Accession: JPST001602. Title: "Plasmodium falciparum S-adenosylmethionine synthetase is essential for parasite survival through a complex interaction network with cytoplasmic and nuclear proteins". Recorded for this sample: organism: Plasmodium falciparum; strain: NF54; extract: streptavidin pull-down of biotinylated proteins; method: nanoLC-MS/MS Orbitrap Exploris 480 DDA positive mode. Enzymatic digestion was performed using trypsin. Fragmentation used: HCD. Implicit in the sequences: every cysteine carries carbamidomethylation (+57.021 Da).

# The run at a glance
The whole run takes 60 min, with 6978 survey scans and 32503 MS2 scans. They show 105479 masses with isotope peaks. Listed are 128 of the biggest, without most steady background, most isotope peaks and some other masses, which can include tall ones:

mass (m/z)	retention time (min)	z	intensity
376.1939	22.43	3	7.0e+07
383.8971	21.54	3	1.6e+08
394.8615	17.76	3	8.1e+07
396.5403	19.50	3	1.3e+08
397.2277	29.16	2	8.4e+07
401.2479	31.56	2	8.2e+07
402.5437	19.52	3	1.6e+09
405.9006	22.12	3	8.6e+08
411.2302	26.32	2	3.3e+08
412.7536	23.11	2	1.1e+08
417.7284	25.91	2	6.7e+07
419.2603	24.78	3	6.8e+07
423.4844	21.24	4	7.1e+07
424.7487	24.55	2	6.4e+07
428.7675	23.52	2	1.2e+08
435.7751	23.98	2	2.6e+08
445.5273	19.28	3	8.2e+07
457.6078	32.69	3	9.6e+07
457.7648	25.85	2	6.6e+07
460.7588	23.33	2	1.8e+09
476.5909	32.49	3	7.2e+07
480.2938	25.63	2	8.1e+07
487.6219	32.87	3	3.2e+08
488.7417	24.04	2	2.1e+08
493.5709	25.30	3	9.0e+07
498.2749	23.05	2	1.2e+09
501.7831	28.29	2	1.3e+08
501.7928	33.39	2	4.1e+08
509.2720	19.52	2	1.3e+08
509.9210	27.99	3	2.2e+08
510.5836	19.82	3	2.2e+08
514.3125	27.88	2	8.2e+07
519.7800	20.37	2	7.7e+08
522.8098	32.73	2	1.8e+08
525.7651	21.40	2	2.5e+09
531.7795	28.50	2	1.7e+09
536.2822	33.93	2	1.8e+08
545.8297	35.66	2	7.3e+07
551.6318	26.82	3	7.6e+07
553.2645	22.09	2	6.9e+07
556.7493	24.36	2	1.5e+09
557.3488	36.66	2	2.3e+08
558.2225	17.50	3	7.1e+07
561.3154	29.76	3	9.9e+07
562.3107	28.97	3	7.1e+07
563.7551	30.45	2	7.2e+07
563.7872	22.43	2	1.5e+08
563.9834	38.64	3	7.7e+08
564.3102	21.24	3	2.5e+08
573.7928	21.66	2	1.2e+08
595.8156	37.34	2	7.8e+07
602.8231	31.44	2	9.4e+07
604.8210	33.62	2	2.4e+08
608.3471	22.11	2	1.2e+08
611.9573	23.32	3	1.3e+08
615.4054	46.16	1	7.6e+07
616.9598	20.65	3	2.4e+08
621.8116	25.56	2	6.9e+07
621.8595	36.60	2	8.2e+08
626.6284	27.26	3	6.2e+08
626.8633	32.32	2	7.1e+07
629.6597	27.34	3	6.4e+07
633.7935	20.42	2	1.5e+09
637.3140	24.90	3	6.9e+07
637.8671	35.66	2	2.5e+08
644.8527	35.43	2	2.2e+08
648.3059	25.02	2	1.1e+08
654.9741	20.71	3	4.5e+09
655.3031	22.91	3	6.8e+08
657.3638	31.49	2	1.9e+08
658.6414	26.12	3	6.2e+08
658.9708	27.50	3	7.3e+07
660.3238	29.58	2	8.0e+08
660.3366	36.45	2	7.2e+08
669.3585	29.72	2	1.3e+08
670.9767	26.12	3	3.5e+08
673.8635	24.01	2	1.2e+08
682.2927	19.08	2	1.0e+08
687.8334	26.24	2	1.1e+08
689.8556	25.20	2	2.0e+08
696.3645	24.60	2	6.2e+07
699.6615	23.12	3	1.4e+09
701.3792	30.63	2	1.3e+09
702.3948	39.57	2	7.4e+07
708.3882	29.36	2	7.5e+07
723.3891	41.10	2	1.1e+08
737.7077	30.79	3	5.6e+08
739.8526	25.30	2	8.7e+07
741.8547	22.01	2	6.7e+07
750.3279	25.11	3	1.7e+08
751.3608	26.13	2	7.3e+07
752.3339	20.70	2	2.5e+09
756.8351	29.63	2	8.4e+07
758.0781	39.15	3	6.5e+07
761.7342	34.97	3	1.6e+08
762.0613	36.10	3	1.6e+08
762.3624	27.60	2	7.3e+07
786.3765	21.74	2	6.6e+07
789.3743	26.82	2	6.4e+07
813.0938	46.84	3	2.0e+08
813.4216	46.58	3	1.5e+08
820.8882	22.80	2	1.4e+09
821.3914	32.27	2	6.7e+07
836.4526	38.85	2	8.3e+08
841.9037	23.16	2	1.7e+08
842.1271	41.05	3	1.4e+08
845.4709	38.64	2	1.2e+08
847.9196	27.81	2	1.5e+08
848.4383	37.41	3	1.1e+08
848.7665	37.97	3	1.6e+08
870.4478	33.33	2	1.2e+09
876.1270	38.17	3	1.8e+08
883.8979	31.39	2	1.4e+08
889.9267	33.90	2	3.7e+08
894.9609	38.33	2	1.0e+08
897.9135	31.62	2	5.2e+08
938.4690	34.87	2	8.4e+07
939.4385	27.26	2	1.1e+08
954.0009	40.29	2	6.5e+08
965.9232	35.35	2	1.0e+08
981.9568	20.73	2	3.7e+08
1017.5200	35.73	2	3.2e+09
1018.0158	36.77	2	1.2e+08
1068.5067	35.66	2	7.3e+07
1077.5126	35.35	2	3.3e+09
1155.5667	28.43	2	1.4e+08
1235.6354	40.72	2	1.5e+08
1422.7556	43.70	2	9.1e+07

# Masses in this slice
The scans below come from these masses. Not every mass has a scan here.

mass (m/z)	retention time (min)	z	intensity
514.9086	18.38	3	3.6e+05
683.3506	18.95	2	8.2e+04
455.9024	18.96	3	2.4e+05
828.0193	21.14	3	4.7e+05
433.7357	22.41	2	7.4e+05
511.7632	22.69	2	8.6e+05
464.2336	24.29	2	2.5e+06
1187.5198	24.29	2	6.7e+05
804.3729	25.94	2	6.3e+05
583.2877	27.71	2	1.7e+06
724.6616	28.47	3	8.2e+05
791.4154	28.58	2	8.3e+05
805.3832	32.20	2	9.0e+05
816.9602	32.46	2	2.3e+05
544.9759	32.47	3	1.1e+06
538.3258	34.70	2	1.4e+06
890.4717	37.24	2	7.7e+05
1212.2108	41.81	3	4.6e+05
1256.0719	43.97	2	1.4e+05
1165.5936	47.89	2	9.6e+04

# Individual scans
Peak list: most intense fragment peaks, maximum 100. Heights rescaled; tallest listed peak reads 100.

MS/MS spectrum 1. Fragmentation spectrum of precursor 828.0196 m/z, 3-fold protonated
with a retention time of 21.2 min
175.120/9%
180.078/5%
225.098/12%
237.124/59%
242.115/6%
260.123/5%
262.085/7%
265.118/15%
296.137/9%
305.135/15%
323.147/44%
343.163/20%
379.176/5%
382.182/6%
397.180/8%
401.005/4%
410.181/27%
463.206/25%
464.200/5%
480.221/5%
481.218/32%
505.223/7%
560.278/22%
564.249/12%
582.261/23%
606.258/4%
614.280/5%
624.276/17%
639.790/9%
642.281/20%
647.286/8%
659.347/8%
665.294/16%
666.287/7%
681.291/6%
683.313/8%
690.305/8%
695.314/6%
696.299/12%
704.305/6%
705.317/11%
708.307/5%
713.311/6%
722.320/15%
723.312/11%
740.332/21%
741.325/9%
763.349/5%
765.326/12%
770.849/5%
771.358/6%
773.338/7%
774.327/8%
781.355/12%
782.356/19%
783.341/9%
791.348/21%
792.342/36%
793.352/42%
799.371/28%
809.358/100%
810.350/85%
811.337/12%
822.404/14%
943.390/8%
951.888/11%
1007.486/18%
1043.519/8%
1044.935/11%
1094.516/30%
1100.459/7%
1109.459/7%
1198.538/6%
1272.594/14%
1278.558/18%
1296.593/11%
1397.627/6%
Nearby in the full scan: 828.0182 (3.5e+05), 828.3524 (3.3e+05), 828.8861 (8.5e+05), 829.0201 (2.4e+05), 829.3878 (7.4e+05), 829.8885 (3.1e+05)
Labelled peaks: 175.120: y1 +R | 1043.519: y9 | 1272.594: y11 +ND | 705.317: y12(2+) +H | 770.849: y13(2+) +M | 951.888: y16(2+) +CSD | 1044.935: y18(2+) +SV | 1109.459: y19(2+) +E | 265.118: b2 +TY | 943.390: y16-NH3(2+) | 1100.459: y19-H2O(2+) | 237.124: a2
Likeliest peptide: TYESVCSDMHNDNNNDNVVVR, good, 90%

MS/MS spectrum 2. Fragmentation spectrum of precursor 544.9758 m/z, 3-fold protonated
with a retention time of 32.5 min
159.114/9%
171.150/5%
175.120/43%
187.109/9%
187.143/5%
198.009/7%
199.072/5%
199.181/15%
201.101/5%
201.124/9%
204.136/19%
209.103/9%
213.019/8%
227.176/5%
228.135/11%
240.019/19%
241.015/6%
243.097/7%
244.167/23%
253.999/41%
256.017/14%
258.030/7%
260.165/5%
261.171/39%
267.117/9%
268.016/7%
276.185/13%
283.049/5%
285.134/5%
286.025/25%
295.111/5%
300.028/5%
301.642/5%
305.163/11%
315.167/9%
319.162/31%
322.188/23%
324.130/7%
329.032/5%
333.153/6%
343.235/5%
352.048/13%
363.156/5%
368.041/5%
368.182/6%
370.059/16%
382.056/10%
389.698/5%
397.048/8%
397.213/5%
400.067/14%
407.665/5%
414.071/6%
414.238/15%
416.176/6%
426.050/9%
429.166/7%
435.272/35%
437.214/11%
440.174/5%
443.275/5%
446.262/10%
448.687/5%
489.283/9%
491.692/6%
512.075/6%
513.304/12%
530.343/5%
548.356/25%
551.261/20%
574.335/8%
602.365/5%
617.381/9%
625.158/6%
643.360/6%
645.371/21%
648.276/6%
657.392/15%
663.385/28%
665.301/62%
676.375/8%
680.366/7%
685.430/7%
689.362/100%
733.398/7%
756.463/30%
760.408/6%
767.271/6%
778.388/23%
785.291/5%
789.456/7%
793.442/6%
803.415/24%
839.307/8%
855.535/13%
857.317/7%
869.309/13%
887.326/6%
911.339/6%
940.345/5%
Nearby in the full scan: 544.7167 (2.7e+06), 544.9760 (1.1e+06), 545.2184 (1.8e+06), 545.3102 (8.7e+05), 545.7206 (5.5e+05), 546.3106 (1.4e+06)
Labelled peaks: 244.167: y2 +PK | 343.235: y3 +V | 657.392: y6 +SIN | 756.463: y7 +V | 855.535: y8 +V | 209.103: b2 +HA | 324.130: b3 +D | 437.214: b4 +L | 551.261: b5 +N | 665.301: b6 +N | 333.153: b6(2+) | 778.388: b7 +L | 389.698: b7(2+) | 648.276: b6-NH3
Likeliest peptide: HADLNNLVVSINVPK, firm, 99%

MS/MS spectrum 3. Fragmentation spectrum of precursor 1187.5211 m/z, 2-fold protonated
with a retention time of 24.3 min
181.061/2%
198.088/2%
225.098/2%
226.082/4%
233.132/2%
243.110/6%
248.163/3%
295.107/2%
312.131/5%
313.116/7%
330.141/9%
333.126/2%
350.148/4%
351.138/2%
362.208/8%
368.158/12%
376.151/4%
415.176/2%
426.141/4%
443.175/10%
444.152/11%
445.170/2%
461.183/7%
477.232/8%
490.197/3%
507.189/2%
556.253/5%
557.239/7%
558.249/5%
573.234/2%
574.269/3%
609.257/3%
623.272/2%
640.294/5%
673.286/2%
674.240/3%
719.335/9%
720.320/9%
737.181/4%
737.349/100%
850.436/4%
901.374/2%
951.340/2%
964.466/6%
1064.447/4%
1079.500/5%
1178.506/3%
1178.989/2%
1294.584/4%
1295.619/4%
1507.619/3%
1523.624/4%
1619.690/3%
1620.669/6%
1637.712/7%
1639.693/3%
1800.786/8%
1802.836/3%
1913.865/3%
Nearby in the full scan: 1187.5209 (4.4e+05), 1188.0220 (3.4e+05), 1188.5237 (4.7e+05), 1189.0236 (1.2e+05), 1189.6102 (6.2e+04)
Labelled peaks: 248.163: y2 +TK | 362.208: y3 +N | 477.232: y4 +D | 640.294: y5 +Y | 737.349: y6 +P | 850.436: y7 +I | 964.466: y8 +N | 1079.500: y9 +D | 1294.584: y11 +SQ | 1800.786: y15 | 1913.865: y16 +I | 243.110: b2 +QN | 330.141: b3 +S | 461.183: b4 +M | 574.269: b5 +I | 1637.712: b14 | 623.272: y5-NH3 | 719.335: y6-H2O | 720.320: y6-NH3 | 225.098: b2-H2O | 226.082: b2-NH3 | 312.131: b3-H2O | 313.116: b3-NH3 | 443.175: b4-H2O | 444.152: b4-NH3 | 556.253: b5-H2O | 557.239: b5-NH3 | 1619.690: b14-H2O | 1620.669: b14-NH3 | 1178.506: precursor-H2O(2+) | 1178.989: precursor-NH3(2+) | 333.126: internal NSM | 376.151: internal PYD | 445.170: internal NDSQ | 490.197: internal PYDN | 507.189: internal YNND
Likeliest peptide: QNSMIYNNDSQDNIPYDNTK, firm, 99%

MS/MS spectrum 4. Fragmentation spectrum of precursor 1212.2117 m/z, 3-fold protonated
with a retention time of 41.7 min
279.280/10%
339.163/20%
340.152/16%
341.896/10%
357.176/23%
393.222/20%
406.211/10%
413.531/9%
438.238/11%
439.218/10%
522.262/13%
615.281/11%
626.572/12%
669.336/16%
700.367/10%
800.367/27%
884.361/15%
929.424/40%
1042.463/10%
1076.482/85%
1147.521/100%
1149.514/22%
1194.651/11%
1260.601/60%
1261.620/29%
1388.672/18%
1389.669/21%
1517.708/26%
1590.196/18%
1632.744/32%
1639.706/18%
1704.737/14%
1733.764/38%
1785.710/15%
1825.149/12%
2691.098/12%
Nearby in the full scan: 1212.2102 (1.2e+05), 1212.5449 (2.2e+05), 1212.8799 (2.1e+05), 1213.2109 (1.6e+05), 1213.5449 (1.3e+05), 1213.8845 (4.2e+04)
Labelled peaks: 393.222: y3 +FAR | 522.262: y4 +E | 669.336: y5 +F | 800.367: y6 +M | 929.424: y7 +E | 1076.482: y8 +F | 1147.521: y9 +A | 1260.601: y10 +L | 1388.672: y11 +Q | 1517.708: y12 +E | 1632.744: y13 +D | 1733.764: y14 +T | 1590.196: y27(2+) | 1639.706: y28(2+) +V | 357.176: b3 +QVE | 339.163: b3-H2O | 340.152: b3-NH3 | 438.238: b4-H2O | 439.218: b4-NH3 | 884.361: b8-NH3 | 1785.710: b16-NH3 | 1389.669: y11 isotope
Likeliest peptide: QVEVSDNEEAADKEEEVTDEQLAFEMFEFAR, good, 90%

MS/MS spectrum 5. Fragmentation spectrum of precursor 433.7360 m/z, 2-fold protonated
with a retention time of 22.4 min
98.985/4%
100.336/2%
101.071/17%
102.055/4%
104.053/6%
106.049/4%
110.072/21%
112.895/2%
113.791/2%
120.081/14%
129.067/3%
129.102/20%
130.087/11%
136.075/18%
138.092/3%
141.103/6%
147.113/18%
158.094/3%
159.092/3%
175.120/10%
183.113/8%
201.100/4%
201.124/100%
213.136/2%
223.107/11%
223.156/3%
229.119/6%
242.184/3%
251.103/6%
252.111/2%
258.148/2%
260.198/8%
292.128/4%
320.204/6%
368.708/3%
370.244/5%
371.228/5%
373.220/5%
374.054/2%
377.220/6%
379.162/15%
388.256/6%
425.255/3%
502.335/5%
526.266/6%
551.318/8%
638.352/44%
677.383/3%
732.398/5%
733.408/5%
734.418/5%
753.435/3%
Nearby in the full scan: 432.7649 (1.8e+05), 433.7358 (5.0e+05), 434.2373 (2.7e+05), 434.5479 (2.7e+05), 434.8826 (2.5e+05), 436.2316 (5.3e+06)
Labelled peaks: 147.113: y1 +K | 260.198: y2 +I | 388.256: y3 +Q | 551.318: y4 +Y | 638.352: y5 +S | 229.119: b2 +DL | 129.102: y1-H2O | 130.087: y1-NH3 | 370.244: y3-H2O | 371.228: y3-NH3 | 201.124: a2 | 223.107: internal SY-CO | 251.103: internal SY | 292.128: internal YQ | 379.162: internal SYQ | 101.071: Imm-Q | 136.075: Imm-Y
Likeliest peptide: DLSYQIK, good, 90%

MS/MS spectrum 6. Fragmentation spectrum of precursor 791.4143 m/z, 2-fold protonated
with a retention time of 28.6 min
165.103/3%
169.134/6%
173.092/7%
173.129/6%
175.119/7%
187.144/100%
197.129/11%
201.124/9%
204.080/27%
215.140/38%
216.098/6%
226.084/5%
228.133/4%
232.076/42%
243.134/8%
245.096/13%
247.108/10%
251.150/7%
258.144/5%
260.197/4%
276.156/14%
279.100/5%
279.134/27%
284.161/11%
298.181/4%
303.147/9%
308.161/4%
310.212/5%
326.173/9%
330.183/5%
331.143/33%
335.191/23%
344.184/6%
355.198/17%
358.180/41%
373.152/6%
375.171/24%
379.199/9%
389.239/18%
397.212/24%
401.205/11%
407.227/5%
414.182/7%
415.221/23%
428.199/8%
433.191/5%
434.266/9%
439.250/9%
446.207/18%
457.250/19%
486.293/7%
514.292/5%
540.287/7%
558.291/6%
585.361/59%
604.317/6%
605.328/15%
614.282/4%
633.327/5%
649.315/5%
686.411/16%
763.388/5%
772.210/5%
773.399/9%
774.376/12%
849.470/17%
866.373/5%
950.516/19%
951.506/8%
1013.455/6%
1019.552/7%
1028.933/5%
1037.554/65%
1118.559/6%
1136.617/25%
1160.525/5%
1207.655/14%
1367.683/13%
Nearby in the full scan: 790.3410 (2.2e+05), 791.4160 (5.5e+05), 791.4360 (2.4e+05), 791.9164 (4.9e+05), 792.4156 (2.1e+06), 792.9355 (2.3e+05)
Labelled peaks: 276.156: y2 +EK | 389.239: y3 +I | 585.361: y5 +PV | 686.411: y6 +T | 849.470: y7 +Y | 950.516: y8 +T | 1037.554: y9 +S | 1136.617: y10 +V | 1207.655: y11 +A | 1367.683: y12 +C | 215.140: b2 +TI | 375.171: b3 +C | 446.207: b4 +A | 258.144: y2-H2O | 1019.552: y9-H2O | 197.129: b2-H2O | 428.199: b4-H2O | 187.144: a2 | 204.080: internal CA-CO | 232.076: internal CA | 243.134: internal IE | 310.212: internal PVI | 331.143: internal CAV
Likeliest peptide: TICAVSTYTPVIEK, firm, 99%

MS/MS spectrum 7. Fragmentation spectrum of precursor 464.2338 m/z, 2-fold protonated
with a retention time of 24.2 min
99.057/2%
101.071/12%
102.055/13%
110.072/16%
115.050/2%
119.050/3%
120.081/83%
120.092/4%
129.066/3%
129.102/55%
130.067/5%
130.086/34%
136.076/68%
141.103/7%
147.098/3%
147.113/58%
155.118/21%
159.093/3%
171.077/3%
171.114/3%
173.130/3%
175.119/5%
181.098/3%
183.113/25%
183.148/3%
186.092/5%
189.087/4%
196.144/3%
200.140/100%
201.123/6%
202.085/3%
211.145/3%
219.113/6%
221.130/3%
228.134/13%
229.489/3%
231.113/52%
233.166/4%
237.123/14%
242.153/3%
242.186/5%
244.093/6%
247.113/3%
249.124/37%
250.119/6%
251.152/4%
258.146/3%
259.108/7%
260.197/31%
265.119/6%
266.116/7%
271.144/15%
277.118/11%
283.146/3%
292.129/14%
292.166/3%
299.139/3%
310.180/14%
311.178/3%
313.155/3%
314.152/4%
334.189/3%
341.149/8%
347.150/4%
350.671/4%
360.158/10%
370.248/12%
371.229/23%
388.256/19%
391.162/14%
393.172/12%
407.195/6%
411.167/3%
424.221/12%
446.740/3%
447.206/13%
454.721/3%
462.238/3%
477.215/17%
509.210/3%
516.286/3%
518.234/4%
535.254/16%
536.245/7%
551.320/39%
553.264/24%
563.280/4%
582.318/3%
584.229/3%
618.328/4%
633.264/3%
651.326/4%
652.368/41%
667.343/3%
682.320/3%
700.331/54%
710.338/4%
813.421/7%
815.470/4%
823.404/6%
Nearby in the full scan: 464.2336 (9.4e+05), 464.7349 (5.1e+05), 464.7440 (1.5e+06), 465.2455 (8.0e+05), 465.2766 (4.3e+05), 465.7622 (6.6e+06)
Labelled peaks: 147.113: y1 +K | 310.180: y2 +Y | 424.221: y3 +N | 553.264: y4 +E | 700.331: y5 +F | 350.671: y5(2+) | 813.421: y6 +L | 228.134: b2 +NL | 129.102: y1-H2O | 130.086: y1-NH3 | 292.166: y2-H2O | 407.195: y3-NH3 | 535.254: y4-H2O | 536.245: y4-NH3 | 682.320: y5-H2O | 200.140: a2 | 244.093: internal EN | 249.124: internal FE-CO | 259.108: internal FE-H2O | 277.118: internal FE | 391.162: internal FEN | 102.055: Imm-E | 120.081: Imm-F | 136.076: Imm-Y
Likeliest peptide: NLFENYK, firm, 99%

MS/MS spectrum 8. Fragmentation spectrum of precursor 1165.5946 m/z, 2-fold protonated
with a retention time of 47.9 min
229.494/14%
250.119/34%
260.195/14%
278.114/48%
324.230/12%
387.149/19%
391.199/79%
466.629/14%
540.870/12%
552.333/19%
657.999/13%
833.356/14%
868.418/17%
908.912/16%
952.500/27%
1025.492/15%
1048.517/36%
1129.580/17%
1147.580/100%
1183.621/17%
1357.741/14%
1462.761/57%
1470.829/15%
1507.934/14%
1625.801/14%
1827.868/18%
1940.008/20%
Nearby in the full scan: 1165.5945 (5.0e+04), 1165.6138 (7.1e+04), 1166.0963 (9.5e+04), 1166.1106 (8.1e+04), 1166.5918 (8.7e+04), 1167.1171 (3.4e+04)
Labelled peaks: 260.195: y2 +IK | 1025.492: y8 | 1462.761: y12 | 1625.801: y13 +Y | 1940.008: y16 +ISN | 278.114: b2 +NY | 391.199: b3 +I | 868.418: b7 | 250.119: a2
Likeliest peptide: NYIISNYPNLLNYMDEIIK, good, 90%

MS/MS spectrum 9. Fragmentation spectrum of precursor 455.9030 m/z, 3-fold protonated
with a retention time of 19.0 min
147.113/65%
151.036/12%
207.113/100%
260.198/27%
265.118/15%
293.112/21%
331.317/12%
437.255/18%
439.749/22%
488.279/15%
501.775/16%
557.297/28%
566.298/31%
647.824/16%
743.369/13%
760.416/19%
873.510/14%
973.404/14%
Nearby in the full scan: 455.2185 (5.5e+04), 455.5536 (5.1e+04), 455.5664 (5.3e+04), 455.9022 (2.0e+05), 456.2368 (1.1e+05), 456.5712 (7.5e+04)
Labelled peaks: 147.113: y1 +K | 260.198: y2 +I | 760.416: y6 | 873.510: y7 +L | 437.255: y7(2+) | 501.775: y8(2+) +E | 566.298: y9(2+) +E | 647.824: y10(2+) +Y | 557.297: y9-H2O(2+) | 207.113: a2 | 265.118: internal YE-CO | 293.112: internal YE
Likeliest peptide: AYEELQKDEIK, firm, 99%

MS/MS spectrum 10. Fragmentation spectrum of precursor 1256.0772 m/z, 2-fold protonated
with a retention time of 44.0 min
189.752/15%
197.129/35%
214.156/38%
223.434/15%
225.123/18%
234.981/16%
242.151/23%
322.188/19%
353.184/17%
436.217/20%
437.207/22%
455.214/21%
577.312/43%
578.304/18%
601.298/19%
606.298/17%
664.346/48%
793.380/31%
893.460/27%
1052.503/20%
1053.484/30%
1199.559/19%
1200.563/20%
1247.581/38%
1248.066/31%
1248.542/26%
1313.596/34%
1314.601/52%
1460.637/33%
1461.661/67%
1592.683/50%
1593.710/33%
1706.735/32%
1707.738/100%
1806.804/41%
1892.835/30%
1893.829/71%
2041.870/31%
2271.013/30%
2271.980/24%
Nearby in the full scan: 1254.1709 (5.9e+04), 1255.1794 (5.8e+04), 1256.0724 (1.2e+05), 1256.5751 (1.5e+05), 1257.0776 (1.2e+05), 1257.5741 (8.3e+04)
Labelled peaks: 322.188: y2 +FR | 577.312: y5 +PSA | 664.346: y6 +S | 793.380: y7 +E | 1199.559: y10 +FCV | 1313.596: y11 +N | 1706.735: y14 +DMF | 1892.835: y16 +SV | 242.151: b2 +QI | 225.123: b2-NH3 | 353.184: b3-H2O | 455.214: b4-NH3 | 601.298: b5-H2O | 214.156: a2 | 1200.563: y10 isotope | 1314.601: y11 isotope
Likeliest peptide: QIETFSVDMFNFCVESPSAFR, firm, 99%

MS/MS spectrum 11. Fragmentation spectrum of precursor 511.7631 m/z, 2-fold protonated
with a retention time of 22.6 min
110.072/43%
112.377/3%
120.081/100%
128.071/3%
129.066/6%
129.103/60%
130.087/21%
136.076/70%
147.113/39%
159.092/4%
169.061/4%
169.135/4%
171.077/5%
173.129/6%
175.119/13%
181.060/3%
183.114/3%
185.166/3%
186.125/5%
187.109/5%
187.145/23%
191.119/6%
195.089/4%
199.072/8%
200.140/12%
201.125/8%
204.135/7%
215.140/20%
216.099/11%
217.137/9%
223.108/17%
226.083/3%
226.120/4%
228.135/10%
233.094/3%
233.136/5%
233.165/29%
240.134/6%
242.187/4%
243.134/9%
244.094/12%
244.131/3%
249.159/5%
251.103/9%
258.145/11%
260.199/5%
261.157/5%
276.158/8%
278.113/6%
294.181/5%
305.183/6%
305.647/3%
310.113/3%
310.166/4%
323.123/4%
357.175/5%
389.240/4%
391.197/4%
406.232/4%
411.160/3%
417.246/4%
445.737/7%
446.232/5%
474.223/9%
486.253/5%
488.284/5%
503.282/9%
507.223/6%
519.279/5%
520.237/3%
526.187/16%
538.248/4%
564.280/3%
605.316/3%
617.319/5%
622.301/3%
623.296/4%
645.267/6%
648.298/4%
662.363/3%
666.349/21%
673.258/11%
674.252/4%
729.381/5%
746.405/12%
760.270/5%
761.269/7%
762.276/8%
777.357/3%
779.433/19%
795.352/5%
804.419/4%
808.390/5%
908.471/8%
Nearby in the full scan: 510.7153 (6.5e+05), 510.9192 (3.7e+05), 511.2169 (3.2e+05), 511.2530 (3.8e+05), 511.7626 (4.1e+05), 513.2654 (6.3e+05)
Labelled peaks: 147.113: y1 +K | 276.158: y2 +E | 389.240: y3 +L | 503.282: y4 +N | 666.349: y5 +Y | 779.433: y6 +L | 908.471: y7 +E | 244.094: b2 +NE | 357.175: b3 +L | 520.237: b4 +Y | 129.103: y1-H2O | 130.087: y1-NH3 | 258.145: y2-H2O | 486.253: y4-NH3 | 445.737: y7-H2O(2+) | 446.232: y7-NH3(2+) | 226.083: b2-H2O | 216.099: a2 | 391.197: internal LYN | 136.076: Imm-Y
Likeliest peptide: NELYNLEK, firm, 99%

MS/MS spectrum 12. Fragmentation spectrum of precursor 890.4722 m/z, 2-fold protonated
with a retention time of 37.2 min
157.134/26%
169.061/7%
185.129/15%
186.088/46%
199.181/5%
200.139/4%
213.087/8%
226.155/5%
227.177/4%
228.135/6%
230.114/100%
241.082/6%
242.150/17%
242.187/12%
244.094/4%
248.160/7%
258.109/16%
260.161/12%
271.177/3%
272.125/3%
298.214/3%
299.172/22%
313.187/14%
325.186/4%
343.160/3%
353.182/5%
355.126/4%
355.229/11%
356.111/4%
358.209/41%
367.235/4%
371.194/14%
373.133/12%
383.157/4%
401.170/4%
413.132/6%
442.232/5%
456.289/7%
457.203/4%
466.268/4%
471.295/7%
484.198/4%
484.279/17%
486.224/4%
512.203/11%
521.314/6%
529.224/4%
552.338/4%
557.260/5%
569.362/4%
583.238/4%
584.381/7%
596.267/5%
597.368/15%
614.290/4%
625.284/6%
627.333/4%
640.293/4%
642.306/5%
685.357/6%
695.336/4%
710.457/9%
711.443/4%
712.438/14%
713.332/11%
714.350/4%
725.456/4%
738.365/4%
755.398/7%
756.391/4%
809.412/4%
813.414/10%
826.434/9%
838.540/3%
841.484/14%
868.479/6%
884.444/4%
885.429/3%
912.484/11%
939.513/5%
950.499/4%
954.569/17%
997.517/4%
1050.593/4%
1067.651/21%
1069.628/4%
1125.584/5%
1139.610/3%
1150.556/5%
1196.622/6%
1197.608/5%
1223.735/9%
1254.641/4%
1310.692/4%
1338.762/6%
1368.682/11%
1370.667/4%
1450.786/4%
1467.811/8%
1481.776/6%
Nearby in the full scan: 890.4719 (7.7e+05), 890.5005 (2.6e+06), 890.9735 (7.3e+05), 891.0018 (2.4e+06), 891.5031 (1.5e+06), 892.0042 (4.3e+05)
Labelled peaks: 521.314: y4 | 813.414: y6 +YE | 912.484: y7 +V | 1139.610: y9 +NI | 1254.641: y10 +D | 1368.682: y11 +N | 1481.776: y12 +I | 186.088: b2 +AN | 299.172: b3 +I | 242.187: y2-H2O | 169.061: b2-NH3 | 950.499: b9-NH3 | 271.177: a3
Likeliest peptide: ANIINDNIVYENFIK, firm, 99%

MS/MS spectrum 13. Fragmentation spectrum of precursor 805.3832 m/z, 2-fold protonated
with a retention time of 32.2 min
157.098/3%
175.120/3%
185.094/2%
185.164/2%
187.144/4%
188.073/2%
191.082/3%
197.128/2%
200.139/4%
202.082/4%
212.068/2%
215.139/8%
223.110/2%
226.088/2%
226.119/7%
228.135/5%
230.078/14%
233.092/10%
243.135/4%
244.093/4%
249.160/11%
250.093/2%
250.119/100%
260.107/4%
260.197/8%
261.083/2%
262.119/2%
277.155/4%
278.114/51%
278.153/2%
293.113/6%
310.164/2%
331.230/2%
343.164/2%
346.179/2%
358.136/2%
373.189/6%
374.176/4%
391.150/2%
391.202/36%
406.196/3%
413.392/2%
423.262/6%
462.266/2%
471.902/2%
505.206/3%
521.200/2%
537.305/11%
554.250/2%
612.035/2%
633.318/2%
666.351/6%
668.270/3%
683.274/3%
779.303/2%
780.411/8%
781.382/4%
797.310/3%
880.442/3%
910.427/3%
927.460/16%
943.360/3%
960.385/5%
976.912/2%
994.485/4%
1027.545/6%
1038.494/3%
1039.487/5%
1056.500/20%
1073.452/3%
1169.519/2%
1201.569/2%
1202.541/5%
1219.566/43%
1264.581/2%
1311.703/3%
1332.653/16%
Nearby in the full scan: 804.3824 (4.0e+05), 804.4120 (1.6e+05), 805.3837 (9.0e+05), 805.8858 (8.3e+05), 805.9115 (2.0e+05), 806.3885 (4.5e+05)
Labelled peaks: 260.197: y2 +LK | 423.262: y3 +Y | 537.305: y4 +N | 666.351: y5 +E | 927.460: y7 +FN | 1056.500: y8 +E | 1219.566: y9 +Y | 1332.653: y10 +I | 278.114: b2 +NY | 391.202: b3 +I | 1073.452: b8 | 910.427: y7-NH3 | 1038.494: y8-H2O | 1039.487: y8-NH3 | 1201.569: y9-H2O | 1202.541: y9-NH3 | 260.107: b2-H2O | 261.083: b2-NH3 | 373.189: b3-H2O | 374.176: b3-NH3 | 250.119: a2 | 244.093: internal NE | 249.160: internal YI-CO | 262.119: internal FN | 277.155: internal YI | 293.113: internal YE | 358.136: internal NEN | 406.196: internal IYE | 505.206: internal FNEN | 521.200: internal NENY
Likeliest peptide: NYIYEFNENYLK, firm, 99%

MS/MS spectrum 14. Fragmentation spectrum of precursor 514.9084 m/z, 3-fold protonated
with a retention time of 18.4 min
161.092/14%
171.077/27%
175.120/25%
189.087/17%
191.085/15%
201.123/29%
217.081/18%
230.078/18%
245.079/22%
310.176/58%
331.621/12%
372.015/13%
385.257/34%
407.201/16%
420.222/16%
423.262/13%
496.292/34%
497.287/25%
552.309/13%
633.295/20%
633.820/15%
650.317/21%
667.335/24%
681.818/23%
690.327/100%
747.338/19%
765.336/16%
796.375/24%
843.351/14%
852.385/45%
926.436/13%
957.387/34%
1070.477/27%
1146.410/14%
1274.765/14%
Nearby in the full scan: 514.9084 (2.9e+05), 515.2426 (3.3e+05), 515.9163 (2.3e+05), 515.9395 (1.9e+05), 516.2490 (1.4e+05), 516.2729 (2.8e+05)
Labelled peaks: 310.176: y2 +YK | 423.262: y3 +L | 552.309: y4 +E | 667.335: y5 +D | 796.375: y6 +E | 633.295: y10(2+) | 690.327: y11(2+) +N | 747.338: b6 | 681.818: y11-NH3(2+)
Likeliest peptide: YNRPSEEDELYK, firm, 99%

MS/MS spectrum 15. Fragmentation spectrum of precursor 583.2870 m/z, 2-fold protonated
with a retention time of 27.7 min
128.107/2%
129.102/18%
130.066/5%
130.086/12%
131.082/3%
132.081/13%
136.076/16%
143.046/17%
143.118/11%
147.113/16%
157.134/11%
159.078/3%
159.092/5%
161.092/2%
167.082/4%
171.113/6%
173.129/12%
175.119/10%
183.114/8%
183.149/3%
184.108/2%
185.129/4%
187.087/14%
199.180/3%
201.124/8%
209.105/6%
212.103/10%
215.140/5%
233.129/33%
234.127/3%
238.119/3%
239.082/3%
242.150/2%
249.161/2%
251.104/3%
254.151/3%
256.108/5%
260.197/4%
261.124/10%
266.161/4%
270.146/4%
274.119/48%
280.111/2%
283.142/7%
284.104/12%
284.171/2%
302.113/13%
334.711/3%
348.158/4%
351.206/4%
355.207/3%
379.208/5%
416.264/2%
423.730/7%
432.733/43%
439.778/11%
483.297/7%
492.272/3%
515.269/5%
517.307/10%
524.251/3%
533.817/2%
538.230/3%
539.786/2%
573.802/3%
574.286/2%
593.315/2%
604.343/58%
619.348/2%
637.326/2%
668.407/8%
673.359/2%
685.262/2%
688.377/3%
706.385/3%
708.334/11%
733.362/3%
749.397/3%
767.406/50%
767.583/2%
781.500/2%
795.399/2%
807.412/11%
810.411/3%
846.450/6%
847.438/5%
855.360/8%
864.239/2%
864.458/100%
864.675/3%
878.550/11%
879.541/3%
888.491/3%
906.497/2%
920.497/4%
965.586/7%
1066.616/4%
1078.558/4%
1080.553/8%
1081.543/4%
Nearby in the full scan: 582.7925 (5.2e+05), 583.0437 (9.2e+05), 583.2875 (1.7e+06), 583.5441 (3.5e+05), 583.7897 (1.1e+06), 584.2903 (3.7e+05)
Labelled peaks: 175.119: y1 +R | 416.264: y3 +QL | 517.307: y4 +T | 604.343: y5 +S | 767.406: y6 +Y | 864.458: y7 +P | 432.733: y7(2+) | 302.113: b2 +DW | 749.397: y6-H2O | 846.450: y7-H2O | 847.438: y7-NH3 | 423.730: y7-H2O(2+) | 284.104: b2-H2O | 274.119: a2 | 574.286: precursor-H2O(2+) | 233.129: internal PY-CO | 242.150: internal QL | 251.104: internal YS | 261.124: internal PY | 348.158: internal PYS | 136.076: Imm-Y | 159.092: Imm-W
Likeliest peptide: DWPYSTQLR, firm, 99%

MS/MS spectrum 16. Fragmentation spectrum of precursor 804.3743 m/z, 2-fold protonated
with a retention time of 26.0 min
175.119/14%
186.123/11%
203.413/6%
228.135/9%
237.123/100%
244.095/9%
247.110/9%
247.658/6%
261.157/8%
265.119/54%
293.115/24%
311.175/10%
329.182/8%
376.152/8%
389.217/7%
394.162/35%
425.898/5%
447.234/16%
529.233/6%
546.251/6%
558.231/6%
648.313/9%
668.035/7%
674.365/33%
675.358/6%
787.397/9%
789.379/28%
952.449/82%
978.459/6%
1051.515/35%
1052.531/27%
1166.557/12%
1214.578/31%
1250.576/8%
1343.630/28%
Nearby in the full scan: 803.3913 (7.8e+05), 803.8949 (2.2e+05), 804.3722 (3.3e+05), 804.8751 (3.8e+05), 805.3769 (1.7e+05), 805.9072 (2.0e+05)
Labelled peaks: 175.119: y1 +R | 447.234: y4 +SAN | 674.365: y6 +NL | 789.379: y7 +D | 952.449: y8 +Y | 1051.515: y9 +V | 1214.578: y10 +Y | 1343.630: y11 +E | 265.119: b2 +TY | 394.162: b3 +E | 247.110: b2-H2O | 376.152: b3-H2O | 237.123: a2 | 228.135: internal NL | 293.115: internal YE
Likeliest peptide: TYEYVYDNLSANR, firm, 99%

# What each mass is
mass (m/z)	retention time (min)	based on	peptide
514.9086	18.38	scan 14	YNRPSEEDELYK
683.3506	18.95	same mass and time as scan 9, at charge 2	AYEELQKDEIK
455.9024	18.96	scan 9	AYEELQKDEIK
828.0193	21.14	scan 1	TYESVCSDMHNDNNNDNVVVR
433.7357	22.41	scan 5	DLSYQIK
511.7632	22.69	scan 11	NELYNLEK
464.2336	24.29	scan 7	NLFENYK
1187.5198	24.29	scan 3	QNSMIYNNDSQDNIPYDNTK
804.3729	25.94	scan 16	TYEYVYDNLSANR
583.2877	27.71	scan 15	DWPYSTQLR
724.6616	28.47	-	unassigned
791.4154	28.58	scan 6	TICAVSTYTPVIEK
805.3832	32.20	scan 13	NYIYEFNENYLK
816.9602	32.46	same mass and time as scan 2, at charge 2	HADLNNLVVSINVPK
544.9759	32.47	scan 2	HADLNNLVVSINVPK
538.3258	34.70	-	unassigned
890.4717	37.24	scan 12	ANIINDNIVYENFIK
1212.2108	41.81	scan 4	QVEVSDNEEAADKEEEVTDEQLAFEMFEFAR
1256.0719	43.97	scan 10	QIETFSVDMFNFCVESPSAFR
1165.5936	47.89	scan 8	NYIISNYPNLLNYMDEIIK